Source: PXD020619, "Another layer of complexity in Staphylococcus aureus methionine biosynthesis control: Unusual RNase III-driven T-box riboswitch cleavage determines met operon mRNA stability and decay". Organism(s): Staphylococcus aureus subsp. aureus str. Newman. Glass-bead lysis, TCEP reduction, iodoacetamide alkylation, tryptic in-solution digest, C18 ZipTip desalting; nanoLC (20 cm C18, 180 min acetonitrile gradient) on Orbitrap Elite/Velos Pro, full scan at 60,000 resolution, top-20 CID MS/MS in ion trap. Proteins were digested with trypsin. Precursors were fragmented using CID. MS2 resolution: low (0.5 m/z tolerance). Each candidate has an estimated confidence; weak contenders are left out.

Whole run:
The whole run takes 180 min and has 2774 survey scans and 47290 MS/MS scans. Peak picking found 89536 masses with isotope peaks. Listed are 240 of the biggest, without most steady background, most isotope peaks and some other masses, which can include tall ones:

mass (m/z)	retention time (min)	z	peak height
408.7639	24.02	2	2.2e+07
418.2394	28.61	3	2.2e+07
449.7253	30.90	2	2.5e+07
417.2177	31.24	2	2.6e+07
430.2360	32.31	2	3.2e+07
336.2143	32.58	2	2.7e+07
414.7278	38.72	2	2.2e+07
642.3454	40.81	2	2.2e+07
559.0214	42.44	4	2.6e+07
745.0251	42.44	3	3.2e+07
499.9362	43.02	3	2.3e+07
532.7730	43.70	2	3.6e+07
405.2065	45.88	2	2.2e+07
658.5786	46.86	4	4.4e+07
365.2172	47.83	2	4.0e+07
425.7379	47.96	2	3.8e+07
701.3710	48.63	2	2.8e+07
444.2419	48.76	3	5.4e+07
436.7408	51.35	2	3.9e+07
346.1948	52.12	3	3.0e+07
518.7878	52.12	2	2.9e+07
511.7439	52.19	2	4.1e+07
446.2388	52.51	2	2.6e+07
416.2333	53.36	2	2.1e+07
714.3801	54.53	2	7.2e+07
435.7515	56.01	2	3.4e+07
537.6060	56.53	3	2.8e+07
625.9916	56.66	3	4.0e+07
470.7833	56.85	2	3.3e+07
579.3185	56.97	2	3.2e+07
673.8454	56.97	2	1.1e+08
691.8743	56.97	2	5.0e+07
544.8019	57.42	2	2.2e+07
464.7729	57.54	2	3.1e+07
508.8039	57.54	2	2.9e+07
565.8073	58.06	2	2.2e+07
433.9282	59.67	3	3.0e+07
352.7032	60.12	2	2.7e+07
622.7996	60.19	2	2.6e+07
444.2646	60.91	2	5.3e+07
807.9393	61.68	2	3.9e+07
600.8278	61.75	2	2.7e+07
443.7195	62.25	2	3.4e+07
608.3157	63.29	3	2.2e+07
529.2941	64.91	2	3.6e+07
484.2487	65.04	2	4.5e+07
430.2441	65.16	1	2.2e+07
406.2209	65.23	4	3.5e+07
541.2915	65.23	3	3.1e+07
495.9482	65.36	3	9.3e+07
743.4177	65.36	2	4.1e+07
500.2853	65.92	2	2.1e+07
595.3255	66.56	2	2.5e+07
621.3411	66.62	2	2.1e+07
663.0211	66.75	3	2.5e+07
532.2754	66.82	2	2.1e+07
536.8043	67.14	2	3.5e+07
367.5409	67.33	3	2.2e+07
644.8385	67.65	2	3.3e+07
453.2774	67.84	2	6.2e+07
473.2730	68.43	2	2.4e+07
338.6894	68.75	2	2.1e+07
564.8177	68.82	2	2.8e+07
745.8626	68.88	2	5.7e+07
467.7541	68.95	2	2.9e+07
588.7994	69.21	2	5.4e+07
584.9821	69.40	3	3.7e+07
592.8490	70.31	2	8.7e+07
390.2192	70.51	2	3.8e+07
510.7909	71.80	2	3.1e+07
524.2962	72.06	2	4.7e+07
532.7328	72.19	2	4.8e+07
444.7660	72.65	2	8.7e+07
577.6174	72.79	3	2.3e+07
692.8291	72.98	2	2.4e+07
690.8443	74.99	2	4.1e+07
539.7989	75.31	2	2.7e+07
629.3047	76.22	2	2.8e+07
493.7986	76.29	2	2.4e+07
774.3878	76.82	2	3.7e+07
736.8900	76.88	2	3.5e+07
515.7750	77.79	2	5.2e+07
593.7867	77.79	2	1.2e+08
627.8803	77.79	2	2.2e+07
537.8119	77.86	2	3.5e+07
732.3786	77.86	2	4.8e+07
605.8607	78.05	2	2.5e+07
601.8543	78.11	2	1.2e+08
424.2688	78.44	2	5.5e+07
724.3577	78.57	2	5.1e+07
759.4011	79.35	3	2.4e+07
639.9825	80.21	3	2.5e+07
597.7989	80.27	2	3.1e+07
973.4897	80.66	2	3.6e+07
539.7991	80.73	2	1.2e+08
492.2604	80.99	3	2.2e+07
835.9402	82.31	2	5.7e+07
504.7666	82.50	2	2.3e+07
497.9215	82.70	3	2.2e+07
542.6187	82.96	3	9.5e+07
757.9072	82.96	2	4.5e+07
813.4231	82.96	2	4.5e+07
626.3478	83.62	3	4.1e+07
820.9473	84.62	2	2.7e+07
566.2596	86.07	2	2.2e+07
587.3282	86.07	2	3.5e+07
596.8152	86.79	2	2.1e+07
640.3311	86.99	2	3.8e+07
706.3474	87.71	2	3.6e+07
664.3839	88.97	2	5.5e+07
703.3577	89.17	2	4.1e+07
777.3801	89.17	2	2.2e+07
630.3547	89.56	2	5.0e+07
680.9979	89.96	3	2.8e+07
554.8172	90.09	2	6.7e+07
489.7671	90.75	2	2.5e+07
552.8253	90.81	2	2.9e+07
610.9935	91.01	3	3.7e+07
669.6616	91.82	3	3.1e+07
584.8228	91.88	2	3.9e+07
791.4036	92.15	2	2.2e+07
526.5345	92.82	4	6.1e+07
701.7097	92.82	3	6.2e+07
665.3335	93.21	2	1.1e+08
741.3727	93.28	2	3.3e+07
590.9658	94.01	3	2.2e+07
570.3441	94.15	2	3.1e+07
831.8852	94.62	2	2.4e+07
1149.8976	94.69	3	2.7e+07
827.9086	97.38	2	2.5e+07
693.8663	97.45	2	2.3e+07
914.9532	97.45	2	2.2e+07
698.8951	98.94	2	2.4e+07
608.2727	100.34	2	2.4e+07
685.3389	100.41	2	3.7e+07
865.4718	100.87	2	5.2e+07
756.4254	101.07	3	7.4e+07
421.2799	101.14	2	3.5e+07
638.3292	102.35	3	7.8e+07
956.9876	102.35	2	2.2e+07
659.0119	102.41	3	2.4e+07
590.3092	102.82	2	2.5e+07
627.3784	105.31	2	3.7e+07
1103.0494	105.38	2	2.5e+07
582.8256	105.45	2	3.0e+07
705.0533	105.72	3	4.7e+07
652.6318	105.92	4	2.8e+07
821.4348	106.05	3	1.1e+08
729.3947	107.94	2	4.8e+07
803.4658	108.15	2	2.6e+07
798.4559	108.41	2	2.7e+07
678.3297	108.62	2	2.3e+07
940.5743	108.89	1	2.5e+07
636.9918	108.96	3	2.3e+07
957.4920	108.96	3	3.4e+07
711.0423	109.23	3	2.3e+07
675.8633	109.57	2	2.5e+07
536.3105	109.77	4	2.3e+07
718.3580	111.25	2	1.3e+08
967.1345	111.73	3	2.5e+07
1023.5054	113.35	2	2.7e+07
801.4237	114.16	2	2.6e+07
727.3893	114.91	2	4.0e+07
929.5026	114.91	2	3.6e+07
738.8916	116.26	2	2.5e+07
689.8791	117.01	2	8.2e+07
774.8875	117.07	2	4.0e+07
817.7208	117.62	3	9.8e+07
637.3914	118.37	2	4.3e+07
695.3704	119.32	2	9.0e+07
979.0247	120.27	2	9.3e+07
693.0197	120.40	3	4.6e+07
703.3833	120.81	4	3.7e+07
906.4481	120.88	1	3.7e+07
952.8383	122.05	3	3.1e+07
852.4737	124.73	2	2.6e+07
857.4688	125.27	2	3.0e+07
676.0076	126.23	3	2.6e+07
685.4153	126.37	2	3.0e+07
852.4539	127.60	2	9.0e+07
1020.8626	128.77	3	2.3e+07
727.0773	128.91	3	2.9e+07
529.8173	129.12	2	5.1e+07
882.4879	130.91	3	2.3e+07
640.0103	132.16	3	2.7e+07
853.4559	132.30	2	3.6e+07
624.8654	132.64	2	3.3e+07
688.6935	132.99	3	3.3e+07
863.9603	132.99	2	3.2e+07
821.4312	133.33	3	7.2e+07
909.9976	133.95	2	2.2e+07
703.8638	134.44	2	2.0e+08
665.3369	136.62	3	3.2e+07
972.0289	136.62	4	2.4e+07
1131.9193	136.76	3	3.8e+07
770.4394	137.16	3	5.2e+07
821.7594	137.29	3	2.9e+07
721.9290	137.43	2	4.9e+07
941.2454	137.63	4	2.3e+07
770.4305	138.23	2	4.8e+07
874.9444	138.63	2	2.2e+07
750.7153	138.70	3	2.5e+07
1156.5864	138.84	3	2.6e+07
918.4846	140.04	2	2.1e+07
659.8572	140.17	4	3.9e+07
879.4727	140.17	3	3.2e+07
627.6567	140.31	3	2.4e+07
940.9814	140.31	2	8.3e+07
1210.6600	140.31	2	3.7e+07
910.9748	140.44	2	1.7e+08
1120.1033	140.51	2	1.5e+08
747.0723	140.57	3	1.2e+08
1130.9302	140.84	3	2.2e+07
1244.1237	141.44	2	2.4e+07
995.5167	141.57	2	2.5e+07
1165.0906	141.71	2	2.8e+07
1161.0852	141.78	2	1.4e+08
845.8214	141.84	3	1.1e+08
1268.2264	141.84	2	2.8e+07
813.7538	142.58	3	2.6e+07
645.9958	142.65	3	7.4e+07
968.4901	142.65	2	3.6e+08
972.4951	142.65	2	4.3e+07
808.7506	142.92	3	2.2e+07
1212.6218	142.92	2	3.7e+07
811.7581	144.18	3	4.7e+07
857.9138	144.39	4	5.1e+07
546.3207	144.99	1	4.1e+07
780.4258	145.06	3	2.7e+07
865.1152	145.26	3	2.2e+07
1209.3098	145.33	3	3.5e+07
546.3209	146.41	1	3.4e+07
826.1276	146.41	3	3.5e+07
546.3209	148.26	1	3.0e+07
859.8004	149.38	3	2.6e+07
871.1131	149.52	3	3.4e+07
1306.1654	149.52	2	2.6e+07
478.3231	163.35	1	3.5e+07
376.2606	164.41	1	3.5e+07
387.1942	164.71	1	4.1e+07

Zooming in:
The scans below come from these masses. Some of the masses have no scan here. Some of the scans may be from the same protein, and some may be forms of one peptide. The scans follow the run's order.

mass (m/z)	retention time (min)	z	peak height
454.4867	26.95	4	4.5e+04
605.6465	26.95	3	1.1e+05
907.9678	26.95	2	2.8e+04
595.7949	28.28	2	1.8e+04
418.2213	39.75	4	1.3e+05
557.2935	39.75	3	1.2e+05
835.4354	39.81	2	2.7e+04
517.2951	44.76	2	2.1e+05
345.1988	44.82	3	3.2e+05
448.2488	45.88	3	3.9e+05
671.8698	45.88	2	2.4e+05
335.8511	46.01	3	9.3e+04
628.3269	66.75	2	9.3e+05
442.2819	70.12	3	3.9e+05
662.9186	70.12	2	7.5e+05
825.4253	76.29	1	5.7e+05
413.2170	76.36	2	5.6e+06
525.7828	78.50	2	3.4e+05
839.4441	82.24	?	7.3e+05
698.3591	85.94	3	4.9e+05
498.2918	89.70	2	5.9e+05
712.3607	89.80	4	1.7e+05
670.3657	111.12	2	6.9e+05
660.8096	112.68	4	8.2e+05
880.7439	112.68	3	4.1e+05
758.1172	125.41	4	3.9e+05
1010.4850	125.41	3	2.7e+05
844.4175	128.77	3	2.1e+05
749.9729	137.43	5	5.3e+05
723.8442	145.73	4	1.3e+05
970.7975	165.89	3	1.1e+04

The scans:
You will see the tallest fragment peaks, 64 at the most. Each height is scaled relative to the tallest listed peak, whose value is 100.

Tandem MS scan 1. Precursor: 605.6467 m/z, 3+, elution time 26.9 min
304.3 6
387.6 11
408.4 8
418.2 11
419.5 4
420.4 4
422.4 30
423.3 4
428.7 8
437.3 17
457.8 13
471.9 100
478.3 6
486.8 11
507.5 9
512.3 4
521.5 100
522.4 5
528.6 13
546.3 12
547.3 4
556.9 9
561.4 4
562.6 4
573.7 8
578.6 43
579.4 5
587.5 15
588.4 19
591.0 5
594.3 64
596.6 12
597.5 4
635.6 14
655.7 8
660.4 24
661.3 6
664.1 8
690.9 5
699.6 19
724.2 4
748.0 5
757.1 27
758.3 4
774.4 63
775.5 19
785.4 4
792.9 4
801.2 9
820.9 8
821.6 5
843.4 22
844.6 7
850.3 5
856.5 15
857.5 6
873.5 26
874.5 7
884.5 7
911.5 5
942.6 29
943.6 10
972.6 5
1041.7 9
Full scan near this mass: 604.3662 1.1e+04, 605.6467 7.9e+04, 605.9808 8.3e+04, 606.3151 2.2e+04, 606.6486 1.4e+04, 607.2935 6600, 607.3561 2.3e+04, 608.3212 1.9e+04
Fragment assignments:
304.3,y2
418.2,y3
422.4,b8++
437.3,y7++
471.9,b9++
486.8,y8++
521.5,b10++
546.3,y4
547.3,y4 isotope
578.6,b11++
635.6,b12++
660.4,y5
661.3,y5 isotope
664.1,y12++
699.6,b13++
774.4,y6
775.5,y6 isotope
801.2,y14++
820.9,b15++
843.4,b8
844.6,b8 isotope
856.5,y7-NH3
857.5,y7-NH3 isotope
873.5,y7
874.5,y7 isotope
942.6,b9
943.6,b9 isotope
972.6,y8
1041.7,b10
Suggested sequence: ITHHPSGIVVNNQNER
Confidence in the match: 99%

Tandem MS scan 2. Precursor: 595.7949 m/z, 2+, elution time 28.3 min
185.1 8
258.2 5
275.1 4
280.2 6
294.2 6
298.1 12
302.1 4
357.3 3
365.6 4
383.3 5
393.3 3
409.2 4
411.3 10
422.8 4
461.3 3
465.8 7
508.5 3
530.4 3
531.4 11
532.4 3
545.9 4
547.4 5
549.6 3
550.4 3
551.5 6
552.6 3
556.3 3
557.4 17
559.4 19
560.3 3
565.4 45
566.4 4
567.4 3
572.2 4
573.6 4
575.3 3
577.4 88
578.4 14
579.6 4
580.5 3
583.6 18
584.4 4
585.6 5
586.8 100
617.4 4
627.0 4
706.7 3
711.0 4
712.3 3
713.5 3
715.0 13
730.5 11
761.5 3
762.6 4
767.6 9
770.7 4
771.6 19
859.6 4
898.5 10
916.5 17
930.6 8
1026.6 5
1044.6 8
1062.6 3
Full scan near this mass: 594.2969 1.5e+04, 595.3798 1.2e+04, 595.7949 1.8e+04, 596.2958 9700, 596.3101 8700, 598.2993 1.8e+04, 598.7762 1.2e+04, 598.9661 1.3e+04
Fragment assignments:
258.2,y2-NH3
275.1,y2
465.8,y8++
531.4,y9++
556.3,b5-H2O
586.8,prec-H2O++
617.4,y5
712.3,b6-H2O
730.5,y6 or b6
859.6,y7
898.5,b8-H2O
916.5,b8
930.6,y8
1026.6,b9-H2O
Suggested sequence: EMAEIRGEQK
Confidence in the match: 99%

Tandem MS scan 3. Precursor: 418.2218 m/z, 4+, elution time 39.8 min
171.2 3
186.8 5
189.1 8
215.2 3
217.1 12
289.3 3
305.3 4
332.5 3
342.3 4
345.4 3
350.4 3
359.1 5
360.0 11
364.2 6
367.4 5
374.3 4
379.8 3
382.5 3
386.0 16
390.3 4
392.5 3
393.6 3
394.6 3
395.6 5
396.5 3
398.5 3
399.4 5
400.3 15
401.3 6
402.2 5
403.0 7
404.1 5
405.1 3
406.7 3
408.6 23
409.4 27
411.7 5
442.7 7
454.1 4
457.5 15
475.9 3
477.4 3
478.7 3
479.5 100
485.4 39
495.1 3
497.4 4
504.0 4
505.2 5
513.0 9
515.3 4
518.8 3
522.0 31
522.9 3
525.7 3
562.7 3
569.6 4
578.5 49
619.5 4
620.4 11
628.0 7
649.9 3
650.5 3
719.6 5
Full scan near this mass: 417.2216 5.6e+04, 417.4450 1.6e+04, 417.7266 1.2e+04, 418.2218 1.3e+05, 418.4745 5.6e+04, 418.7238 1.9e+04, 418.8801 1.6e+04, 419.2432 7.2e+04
Fragment assignments:
189.1,a2
217.1,b2
386.0,y11+++
457.5,y9++
485.4,y14+++
513.0,y10-H2O++
515.3,b5
522.0,y10++
578.5,y11++
Suggested sequence: SEQAVIEGHPLHPGAK
Confidence in the match: 90%

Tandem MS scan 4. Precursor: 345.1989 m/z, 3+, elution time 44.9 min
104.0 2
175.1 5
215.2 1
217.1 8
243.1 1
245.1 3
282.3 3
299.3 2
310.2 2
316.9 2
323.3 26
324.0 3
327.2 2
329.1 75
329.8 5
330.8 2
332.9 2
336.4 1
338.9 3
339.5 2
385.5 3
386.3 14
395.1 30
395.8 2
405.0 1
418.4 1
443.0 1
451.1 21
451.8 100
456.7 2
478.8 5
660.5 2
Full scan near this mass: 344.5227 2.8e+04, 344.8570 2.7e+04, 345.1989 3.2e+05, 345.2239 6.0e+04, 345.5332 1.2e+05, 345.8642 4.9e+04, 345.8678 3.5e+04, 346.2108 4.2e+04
Fragment assignments:
217.1,a2
245.1,b2
282.3,y2
386.3,y6-H2O++
395.1,y6++
451.8,y7++
Suggested sequence: MIEIEK(+8.01)PR(+10.01)
Confidence in the match: 95%

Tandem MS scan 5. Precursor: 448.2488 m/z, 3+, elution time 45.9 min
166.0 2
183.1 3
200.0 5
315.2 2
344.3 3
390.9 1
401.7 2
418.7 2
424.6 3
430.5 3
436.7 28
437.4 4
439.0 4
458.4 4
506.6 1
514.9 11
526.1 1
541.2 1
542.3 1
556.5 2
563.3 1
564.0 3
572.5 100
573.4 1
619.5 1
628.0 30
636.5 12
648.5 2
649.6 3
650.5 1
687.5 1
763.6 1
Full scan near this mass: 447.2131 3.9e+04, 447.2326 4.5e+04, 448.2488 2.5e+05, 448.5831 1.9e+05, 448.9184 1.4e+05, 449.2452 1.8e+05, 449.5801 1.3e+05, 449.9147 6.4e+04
Fragment assignments:
183.1,b2-NH3
200.0,b2
344.3,y6++
401.7,y7++
424.6,y11+++
458.4,y8++
514.9,y9++
572.5,y10++
636.5,y11++
Suggested sequence: AQDIIDKNNALK
Confidence in the match: 99%

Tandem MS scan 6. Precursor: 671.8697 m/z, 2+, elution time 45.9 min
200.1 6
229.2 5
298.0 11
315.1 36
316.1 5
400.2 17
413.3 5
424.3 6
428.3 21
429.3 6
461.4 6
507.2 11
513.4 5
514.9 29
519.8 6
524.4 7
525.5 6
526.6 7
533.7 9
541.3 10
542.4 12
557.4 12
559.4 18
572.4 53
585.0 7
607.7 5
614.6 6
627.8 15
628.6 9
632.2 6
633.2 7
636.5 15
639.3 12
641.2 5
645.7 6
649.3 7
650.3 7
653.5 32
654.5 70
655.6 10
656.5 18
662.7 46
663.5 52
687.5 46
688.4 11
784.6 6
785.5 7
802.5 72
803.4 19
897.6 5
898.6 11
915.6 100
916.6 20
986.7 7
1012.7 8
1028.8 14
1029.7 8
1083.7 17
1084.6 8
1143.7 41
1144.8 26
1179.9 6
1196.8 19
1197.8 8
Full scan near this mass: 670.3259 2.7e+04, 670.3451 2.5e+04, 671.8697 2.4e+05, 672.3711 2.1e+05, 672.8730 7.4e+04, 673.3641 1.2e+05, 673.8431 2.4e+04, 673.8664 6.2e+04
The same neutral mass as scan 5, at another charge and at about the same time. The peaks in common include that scan's b2, y9++, y10++ and y11++.
Fragment assignments:
200.1,b2
298.0,b3-NH3
315.1,b3
400.2,a4
428.3,b4
429.3,b4 isotope
513.4,a5
514.9,y9++
524.4,b5-NH3
541.3,b5
542.4,y5-NH3 or b10++
559.4,y5
572.4,y10++
636.5,y11++
639.3,b6-NH3
656.5,b6
662.7,prec-H2O++
687.5,y6
688.4,y6 isotope
785.5,y7-NH3
802.5,y7
803.4,y7 isotope
897.6,y8-H2O
898.6,b8 or y8-NH3
915.6,y8
916.6,y8 isotope
1012.7,b9
1028.8,y9
1029.7,y9 isotope
1083.7,b10
1084.6,b10 isotope
1143.7,y10
1144.8,y10 isotope
1196.8,b11
1197.8,b11 isotope
Suggested sequence: AQDIIDKNNALK
Confidence in the match: 99%

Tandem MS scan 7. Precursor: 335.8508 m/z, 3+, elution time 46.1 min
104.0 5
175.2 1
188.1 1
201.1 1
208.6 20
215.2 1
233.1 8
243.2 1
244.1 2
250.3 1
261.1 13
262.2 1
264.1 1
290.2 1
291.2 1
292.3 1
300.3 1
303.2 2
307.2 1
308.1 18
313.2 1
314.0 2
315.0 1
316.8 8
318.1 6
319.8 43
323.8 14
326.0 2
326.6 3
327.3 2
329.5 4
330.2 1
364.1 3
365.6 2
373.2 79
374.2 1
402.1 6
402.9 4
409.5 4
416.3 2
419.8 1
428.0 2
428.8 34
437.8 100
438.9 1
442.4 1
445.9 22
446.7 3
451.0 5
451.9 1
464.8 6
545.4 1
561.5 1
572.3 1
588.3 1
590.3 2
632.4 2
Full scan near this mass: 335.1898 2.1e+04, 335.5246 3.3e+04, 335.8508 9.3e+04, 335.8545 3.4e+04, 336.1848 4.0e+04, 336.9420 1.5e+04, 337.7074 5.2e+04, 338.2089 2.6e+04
Fragment assignments:
208.6,y3++
233.1,a2
261.1,b2
303.2,y2
308.1,y5-NH3++ or y5-H2O++
316.8,y5++
373.2,y6++
428.8,y7-H2O++
437.8,y7++
Suggested sequence: MELSEIKR
Confidence in the match: 99%

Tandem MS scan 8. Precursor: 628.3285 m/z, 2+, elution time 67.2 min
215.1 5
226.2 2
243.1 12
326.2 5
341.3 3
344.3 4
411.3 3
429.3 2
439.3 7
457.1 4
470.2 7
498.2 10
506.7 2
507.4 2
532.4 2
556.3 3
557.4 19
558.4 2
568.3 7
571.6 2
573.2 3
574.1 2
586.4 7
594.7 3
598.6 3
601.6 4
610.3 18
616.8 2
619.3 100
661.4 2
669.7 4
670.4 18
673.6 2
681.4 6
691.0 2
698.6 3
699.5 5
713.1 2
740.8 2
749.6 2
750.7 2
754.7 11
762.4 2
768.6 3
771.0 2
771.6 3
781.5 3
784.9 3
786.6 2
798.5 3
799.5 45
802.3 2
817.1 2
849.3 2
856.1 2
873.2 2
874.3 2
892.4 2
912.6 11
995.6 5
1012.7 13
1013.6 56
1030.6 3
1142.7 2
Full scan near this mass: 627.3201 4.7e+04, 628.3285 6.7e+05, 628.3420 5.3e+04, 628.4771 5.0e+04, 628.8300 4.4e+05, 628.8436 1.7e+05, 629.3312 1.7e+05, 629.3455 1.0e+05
Fragment assignments:
226.2,y2
243.1,b2
326.2,b3-H2O
341.3,y3
344.3,b3
429.3,a4
439.3,b4-H2O
470.2,y4
507.4,y9++
557.4,y5
586.4,b5
619.3,prec-H2O++
670.4,y6
681.4,b6-H2O
699.5,b6
768.6,b7-H2O
781.5,y7-H2O
786.6,b7
799.5,y7
912.6,y8
995.6,y9-H2O
1012.7,b9-H2O
1013.6,y9
1030.6,b9
Suggested sequence: IETIEISEDAK(+8.01)
Confidence in the match: 99%

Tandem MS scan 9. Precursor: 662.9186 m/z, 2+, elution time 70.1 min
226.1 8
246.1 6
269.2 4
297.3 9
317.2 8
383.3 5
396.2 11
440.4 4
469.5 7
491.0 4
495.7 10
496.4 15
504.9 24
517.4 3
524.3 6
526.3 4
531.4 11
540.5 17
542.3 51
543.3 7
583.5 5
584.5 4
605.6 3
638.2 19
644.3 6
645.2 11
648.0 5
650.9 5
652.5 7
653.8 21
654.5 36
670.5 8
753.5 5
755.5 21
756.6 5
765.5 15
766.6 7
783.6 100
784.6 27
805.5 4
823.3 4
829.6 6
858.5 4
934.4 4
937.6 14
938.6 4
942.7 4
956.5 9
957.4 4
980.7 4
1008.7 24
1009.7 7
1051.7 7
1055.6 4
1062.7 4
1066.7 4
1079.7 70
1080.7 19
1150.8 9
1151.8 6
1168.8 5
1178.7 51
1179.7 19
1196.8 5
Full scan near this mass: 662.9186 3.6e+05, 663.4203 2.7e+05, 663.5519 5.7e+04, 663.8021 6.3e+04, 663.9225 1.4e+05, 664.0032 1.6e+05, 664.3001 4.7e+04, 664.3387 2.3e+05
Fragment assignments:
246.1,y2
317.2,y3
383.3,b3
496.4,b4
504.9,b10++
540.5,b11++
542.3,y6
543.3,y6 isotope
583.5,b5
652.5,b6-H2O
653.8,prec-H2O++
670.5,b6
755.5,a7
765.5,b7-H2O
783.6,b7
784.6,b7 isotope
829.6,y9
937.6,b9
938.6,b9 isotope
942.7,y10
980.7,a10
1008.7,b10
1009.7,b10 isotope
1051.7,a11
1055.6,y11
1062.7,b11-NH3
1079.7,b11
1080.7,b11 isotope
1150.8,y12-H2O or a12
1168.8,y12
1178.7,b12
1179.7,b12 isotope
Suggested sequence: RILLSSLPGAAVK
Confidence in the match: 99%

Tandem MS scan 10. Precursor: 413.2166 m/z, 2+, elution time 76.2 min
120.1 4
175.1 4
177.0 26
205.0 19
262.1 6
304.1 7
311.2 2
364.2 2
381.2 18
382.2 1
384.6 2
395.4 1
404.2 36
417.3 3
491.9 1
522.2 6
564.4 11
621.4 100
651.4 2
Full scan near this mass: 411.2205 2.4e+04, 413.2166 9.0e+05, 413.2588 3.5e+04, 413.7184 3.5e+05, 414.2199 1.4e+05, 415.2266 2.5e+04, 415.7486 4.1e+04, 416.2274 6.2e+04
Fragment assignments:
120.1,imm(F)
175.1,y1
177.0,a2
205.0,b2
262.1,b3
304.1,y2
381.2,a4
384.6,y6++
404.2,prec-H2O++
417.3,y3
522.2,b5
564.4,y4
621.4,y5
651.4,b6
Suggested sequence: GFGFIER
Confidence in the match: 99%

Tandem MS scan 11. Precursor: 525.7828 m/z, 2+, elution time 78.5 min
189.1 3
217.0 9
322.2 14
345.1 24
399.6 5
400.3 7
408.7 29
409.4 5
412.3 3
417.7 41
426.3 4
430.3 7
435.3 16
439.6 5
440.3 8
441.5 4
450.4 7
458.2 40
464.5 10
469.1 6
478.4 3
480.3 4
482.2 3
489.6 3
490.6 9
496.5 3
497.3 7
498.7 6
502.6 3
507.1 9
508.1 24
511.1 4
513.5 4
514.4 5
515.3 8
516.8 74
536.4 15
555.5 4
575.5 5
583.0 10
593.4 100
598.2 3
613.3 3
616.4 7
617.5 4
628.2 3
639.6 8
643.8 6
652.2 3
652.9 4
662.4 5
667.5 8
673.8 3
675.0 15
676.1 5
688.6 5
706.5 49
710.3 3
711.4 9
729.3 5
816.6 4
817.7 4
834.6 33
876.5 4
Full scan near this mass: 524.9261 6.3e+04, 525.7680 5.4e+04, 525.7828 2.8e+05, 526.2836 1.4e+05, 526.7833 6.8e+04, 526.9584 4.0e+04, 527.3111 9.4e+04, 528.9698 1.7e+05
Fragment assignments:
189.1,a2
217.0,b2
322.2,y2
345.1,b3
417.7,y7++
430.3,a4
435.3,y3
440.3,b4-H2O
458.2,b4
497.3,b5-H2O
515.3,b5
516.8,prec-H2O++
536.4,y4
593.4,y5
598.2,b6-H2O
616.4,b6
706.5,y6
711.4,b7-H2O
834.6,y7
876.5,b8
Suggested sequence: SEQLGTLFR
Confidence in the match: 99%

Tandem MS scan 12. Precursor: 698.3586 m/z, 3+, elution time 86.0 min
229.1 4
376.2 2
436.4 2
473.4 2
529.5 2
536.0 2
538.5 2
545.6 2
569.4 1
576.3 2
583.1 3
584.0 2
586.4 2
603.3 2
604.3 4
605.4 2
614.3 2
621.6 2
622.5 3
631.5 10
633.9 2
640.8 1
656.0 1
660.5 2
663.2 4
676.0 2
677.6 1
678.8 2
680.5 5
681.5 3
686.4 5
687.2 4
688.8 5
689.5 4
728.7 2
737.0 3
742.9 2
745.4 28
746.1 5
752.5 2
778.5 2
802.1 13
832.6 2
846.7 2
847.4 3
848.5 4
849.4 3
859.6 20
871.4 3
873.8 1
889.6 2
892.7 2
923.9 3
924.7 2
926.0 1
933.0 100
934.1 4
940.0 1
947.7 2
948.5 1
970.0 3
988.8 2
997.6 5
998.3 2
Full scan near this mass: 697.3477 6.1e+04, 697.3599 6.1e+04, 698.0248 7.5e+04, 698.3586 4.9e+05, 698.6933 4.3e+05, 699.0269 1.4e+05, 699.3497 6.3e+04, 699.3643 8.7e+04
Fragment assignments:
229.1,b2
604.3,b5
605.4,b5 isotope
631.5,y12++
678.8,b12++
745.4,y14++
802.1,y15++
848.5,y8-H2O
859.6,y16++
933.0,y17++
970.0,b18++
997.6,y18++
Suggested sequence: VEFDIVEGDR(+10.01)GEQAANVVK(+8.01)
Confidence in the match: 99%

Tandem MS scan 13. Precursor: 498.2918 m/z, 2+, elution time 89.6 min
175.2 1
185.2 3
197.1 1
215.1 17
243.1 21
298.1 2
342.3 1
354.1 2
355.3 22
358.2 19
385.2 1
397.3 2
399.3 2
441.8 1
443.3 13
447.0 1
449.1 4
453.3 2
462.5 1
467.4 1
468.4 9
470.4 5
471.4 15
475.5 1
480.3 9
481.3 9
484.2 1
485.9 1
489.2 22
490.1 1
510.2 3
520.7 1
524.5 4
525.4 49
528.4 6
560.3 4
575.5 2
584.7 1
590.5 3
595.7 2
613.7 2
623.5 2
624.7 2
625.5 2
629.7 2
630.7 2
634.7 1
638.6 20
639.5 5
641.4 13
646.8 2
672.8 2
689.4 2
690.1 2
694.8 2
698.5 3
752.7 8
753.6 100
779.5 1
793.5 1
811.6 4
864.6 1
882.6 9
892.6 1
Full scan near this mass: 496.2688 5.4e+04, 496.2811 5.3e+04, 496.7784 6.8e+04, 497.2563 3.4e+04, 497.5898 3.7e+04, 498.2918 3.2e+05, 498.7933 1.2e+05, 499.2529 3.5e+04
Fragment assignments:
185.2,y1
215.1,a2
243.1,b2
355.3,y3
358.2,b3
468.4,y4
471.4,b4
489.2,prec-H2O++
525.4,y5
528.4,b5
623.5,b6-H2O
638.6,y6
639.5,y6 isotope
641.4,b6
698.5,b7
753.6,y7
811.6,b8
882.6,y8
Suggested sequence: LEDLGLGLR(+10.01)
Confidence in the match: 99%

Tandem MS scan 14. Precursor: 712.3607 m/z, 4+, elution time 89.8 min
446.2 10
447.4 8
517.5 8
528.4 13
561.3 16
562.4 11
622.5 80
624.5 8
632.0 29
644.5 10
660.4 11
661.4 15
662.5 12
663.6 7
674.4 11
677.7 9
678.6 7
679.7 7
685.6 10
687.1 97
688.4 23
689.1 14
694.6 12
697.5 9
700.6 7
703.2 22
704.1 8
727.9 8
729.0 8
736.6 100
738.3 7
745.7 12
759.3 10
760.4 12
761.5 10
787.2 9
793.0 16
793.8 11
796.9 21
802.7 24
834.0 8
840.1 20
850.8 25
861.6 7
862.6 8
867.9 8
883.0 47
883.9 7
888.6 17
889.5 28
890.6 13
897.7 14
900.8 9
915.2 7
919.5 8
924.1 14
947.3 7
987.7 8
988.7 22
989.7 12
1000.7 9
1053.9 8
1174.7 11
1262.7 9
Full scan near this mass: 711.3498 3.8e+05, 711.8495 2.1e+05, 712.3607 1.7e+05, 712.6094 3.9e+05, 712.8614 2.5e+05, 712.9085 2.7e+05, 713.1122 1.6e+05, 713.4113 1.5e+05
Fragment assignments:
622.5,y12++
632.0,b11++
644.5,b6
687.1,y13++
688.4,b12++
736.6,y14++
738.3,b13++
793.0,y15++
796.9,y22+++ or b22+++
802.7,b14++
850.8,y16++
867.9,b24+++
883.0,y24+++
888.6,b16++
924.1,y17++
988.7,y18++
1262.7,b11
Suggested sequence: SLEEGQKVEFDIVEGDRGEQAANVVK
Confidence in the match: 99%

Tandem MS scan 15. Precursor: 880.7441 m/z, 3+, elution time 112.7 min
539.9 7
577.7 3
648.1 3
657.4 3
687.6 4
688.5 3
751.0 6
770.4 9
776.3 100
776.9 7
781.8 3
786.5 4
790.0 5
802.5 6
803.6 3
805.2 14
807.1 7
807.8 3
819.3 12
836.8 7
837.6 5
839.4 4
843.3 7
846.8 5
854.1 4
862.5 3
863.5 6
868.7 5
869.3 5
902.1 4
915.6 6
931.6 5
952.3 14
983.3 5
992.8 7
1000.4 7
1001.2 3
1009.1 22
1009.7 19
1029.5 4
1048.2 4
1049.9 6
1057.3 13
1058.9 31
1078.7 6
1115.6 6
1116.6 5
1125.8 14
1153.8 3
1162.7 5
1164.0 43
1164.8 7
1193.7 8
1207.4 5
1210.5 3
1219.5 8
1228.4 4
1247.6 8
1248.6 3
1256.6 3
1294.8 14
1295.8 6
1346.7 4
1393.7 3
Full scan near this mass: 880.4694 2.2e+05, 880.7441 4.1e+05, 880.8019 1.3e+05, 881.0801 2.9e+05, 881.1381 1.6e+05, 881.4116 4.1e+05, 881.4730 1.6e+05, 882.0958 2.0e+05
Fragment assignments:
648.1,y11++
657.4,b5
687.6,y6
786.5,b6
802.5,y7
803.6,y7 isotope
805.2,y20+++
915.6,b7
931.6,y8
992.8,y17++
1029.5,b8
1057.3,y18++
1078.7,y9
1125.8,y19++
1162.7,b19++
1193.7,y10
1247.6,b10
1248.6,b10 isotope
1294.8,y11
1295.8,y11 isotope
1346.7,b11
1393.7,y12
Suggested sequence: LNYHEEENSMVTDFEDLKELGK
Confidence in the match: 99%

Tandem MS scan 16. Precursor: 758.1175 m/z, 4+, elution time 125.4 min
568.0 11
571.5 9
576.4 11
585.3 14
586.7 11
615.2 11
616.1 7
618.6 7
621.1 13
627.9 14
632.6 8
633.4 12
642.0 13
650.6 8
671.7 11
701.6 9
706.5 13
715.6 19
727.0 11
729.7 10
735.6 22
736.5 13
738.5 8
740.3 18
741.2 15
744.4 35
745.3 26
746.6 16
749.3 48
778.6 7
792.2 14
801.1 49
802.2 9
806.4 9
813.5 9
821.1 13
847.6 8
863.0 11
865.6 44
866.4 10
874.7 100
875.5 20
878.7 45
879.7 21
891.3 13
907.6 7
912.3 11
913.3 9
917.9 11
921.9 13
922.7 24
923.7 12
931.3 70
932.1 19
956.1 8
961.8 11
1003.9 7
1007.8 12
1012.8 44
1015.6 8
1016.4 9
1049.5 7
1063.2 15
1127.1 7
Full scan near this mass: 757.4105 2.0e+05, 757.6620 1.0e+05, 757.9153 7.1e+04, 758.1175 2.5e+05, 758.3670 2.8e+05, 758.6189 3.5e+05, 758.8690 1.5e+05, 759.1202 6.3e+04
Fragment assignments:
585.3,b9++
642.0,b10++
715.6,b11++
744.4,y12++
778.6,y6
801.1,y13++
874.7,y14++
931.3,y15++
1012.8,y16++
1063.2,y17++
Suggested sequence: FNKEEQETYLFLQQHNSDWANIFK
Confidence in the match: 99%

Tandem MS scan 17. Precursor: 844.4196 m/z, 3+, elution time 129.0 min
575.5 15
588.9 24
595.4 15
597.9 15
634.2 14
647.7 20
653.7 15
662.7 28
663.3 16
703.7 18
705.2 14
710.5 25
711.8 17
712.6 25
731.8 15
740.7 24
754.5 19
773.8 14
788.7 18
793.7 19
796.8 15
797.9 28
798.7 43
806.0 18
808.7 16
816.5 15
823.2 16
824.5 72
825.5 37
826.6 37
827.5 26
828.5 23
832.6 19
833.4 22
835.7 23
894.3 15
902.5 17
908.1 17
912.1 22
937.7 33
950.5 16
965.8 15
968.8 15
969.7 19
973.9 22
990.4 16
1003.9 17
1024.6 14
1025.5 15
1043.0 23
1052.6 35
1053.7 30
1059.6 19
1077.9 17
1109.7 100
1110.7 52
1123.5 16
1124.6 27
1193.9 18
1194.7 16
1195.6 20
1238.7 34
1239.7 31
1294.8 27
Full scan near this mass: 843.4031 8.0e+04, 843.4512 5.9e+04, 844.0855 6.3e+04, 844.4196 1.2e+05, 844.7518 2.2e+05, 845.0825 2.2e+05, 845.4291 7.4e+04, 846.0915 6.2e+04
Fragment assignments:
595.4,y5
597.9,b11++
647.7,b12++
705.2,y13++
710.5,y6
740.7,b14++
754.5,y14++
824.5,y7
825.5,y7 isotope
937.7,y8
1024.6,b9
1052.6,y9
1053.7,y9 isotope
1109.7,y10
1110.7,y10 isotope
1238.7,y11
1239.7,y11 isotope
Suggested sequence: VKGSFDQFDVAVEGDINDFSTLK
Confidence in the match: 90%

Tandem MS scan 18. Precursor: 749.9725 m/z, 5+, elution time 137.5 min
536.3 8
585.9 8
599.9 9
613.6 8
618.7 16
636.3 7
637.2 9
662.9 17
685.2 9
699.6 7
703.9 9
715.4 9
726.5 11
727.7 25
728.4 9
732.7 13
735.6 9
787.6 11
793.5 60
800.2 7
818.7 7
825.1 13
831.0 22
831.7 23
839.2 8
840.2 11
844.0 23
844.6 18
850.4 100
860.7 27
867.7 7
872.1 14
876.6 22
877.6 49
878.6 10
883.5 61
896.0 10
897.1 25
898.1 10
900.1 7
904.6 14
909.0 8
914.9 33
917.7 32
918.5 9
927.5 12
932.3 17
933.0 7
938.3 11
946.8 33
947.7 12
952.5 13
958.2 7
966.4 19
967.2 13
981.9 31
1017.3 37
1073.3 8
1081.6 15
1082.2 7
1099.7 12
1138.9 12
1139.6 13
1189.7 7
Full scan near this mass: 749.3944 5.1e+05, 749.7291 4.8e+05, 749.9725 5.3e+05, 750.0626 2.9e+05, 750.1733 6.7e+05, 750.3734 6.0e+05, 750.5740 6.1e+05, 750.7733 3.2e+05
Fragment assignments:
599.9,b10++
685.2,b12++
735.6,b13++
839.2,b7
850.4,y22+++
860.7,y14++
883.5,y23+++
917.7,y15++
952.5,b8
981.9,y16++
1017.3,y17++
1081.6,y18++ or b9-H2O
1099.7,b9
1138.9,y19++
1189.7,y20++
Suggested sequence: IMTEHLNIFVGLTDEAQNAEIMIEKEEDQKEK
Confidence in the match: 90%

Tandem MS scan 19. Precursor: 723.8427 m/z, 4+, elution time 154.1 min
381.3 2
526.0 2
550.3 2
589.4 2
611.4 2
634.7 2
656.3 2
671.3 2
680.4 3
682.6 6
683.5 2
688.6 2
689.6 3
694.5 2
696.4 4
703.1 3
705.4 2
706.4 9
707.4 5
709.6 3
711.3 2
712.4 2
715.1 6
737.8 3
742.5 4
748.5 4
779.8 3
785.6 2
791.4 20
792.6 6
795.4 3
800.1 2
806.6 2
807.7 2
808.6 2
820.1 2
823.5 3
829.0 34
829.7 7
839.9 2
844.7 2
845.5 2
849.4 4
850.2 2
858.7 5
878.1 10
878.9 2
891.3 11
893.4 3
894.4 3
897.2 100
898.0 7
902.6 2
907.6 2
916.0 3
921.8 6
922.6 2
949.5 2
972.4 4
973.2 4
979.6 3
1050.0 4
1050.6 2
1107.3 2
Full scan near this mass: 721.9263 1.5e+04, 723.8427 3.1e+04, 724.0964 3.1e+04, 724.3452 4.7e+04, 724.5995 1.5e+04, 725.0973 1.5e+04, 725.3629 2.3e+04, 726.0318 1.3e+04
Fragment assignments:
611.4,y5
791.4,y21+++
795.4,y7
878.1,y23+++
897.2,b16++
Suggested sequence: GFGFIEREDGSDVFVHFSAIAEDGYK
Confidence in the match: 99%

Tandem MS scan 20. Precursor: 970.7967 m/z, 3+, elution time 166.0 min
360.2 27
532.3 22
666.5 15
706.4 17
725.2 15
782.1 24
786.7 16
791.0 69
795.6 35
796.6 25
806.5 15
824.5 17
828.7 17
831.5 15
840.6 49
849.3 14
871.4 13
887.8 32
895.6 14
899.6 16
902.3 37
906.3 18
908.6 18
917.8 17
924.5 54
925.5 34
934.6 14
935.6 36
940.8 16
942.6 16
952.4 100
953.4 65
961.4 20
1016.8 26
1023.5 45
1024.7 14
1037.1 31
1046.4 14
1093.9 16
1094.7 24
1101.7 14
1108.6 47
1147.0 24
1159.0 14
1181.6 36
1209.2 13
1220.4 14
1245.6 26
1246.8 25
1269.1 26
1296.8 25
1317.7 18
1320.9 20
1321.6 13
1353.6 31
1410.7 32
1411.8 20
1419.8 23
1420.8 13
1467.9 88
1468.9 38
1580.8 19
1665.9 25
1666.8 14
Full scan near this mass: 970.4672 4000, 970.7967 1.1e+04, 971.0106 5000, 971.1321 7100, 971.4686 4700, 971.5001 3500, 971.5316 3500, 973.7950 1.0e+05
Fragment assignments:
824.5,b15-H2O++
902.3,b16++
961.4,y9
1108.6,y10
1147.0,b21++
1245.6,y11
1246.8,y11 isotope
1353.6,y24++
1419.8,b13
1420.8,b13 isotope
1665.9,b15
1666.8,b15 isotope
Suggested sequence: GFGFIER(+10.01)EDGSDVFVHFSAIAEDGYK(+8.01)
Confidence in the match: 75%

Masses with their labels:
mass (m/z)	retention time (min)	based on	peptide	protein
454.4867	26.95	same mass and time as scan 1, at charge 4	ITHHPSGIVVNNQNER	prfB
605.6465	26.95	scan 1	ITHHPSGIVVNNQNER	prfB
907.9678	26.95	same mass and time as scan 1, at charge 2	ITHHPSGIVVNNQNER	prfB
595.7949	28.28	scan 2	EMAEIRGEQK	prfB
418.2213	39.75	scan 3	SEQAVIEGHPLHPGAK	Aerobactin biosynthesis IucA/IucC family protein (A0A0H3K9S8)
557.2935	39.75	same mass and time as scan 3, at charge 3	SEQAVIEGHPLHPGAK	Aerobactin biosynthesis IucA/IucC family protein (A0A0H3K9S8)
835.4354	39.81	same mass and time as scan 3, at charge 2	SEQAVIEGHPLHPGAK	Aerobactin biosynthesis IucA/IucC family protein (A0A0H3K9S8)
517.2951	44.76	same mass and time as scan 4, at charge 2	MIEIEK(+8.01)PR(+10.01)	rpoA
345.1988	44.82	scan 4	MIEIEK(+8.01)PR(+10.01)	rpoA
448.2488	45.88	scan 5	AQDIIDKNNALK	prfB
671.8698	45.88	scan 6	AQDIIDKNNALK	prfB
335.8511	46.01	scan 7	MELSEIKR	prfB
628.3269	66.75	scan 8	IETIEISEDAK(+8.01)	rpoA
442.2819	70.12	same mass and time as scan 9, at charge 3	RILLSSLPGAAVK	rpoA
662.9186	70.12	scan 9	RILLSSLPGAAVK	rpoA
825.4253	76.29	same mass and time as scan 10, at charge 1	GFGFIER	cspC
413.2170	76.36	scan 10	GFGFIER	cspC
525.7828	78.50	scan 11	SEQLGTLFR	Aerobactin biosynthesis IucA/IucC family protein (A0A0H3K9S8)
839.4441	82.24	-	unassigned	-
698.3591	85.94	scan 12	VEFDIVEGDR(+10.01)GEQAANVVK(+8.01)	cspC
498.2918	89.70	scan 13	LEDLGLGLR(+10.01)	rpoA
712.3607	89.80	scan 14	SLEEGQKVEFDIVEGDRGEQAANVVK	cspC
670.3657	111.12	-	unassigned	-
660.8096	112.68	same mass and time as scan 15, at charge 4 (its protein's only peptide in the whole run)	LNYHEEENSMVTDFEDLKELGK	Staphylococcal protein (X5E2E6) (rests on one peptide)
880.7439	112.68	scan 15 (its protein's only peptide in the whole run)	LNYHEEENSMVTDFEDLKELGK	Staphylococcal protein (X5E2E6) (rests on one peptide)
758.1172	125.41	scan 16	FNKEEQETYLFLQQHNSDWANIFK	Aerobactin biosynthesis IucA/IucC family protein (A0A0H3K9S8)
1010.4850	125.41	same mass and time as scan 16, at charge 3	FNKEEQETYLFLQQHNSDWANIFK	Aerobactin biosynthesis IucA/IucC family protein (A0A0H3K9S8)
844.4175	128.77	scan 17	VKGSFDQFDVAVEGDINDFSTLK	Uncharacterized protein (A0A0H3KFF1)
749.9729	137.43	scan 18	IMTEHLNIFVGLTDEAQNAEIMIEKEEDQKEK	rpoA
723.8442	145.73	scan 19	GFGFIEREDGSDVFVHFSAIAEDGYK	cspC
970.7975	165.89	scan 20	GFGFIER(+10.01)EDGSDVFVHFSAIAEDGYK(+8.01) (uncertain)	cspC, if the peptide is right

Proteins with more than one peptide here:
- Scans 1, 2, 5, 6 and 7: 4 peptides of Peptide chain release factor 2 (prfB, Q99VM1). These scans cover residues 1-8, 52-63, 263-278 and 306-315 of its 369 residues.
- Scans 3, 11 and 16: 3 peptides of Aerobactin biosynthesis IucA/IucC family protein (NWMN_2082, A0A0H3K9S8). These scans cover residues 14-37, 197-212 and 408-416 of its 658 residues.
- Scans 4, 8, 9, 13 and 18: 5 peptides of DNA-directed RNA polymerase subunit alpha (rpoA, A6QJ66). These scans cover residues 1-19, 42-54, 216-247 and 303-311 of its 314 residues.
- Scans 10, 12, 14 and 19: 4 peptides of Cold shock protein CspA (cspC, A0A0H3K7M2). These scans cover residues 14-65 of its 66 residues. Scan 20 may belong here too.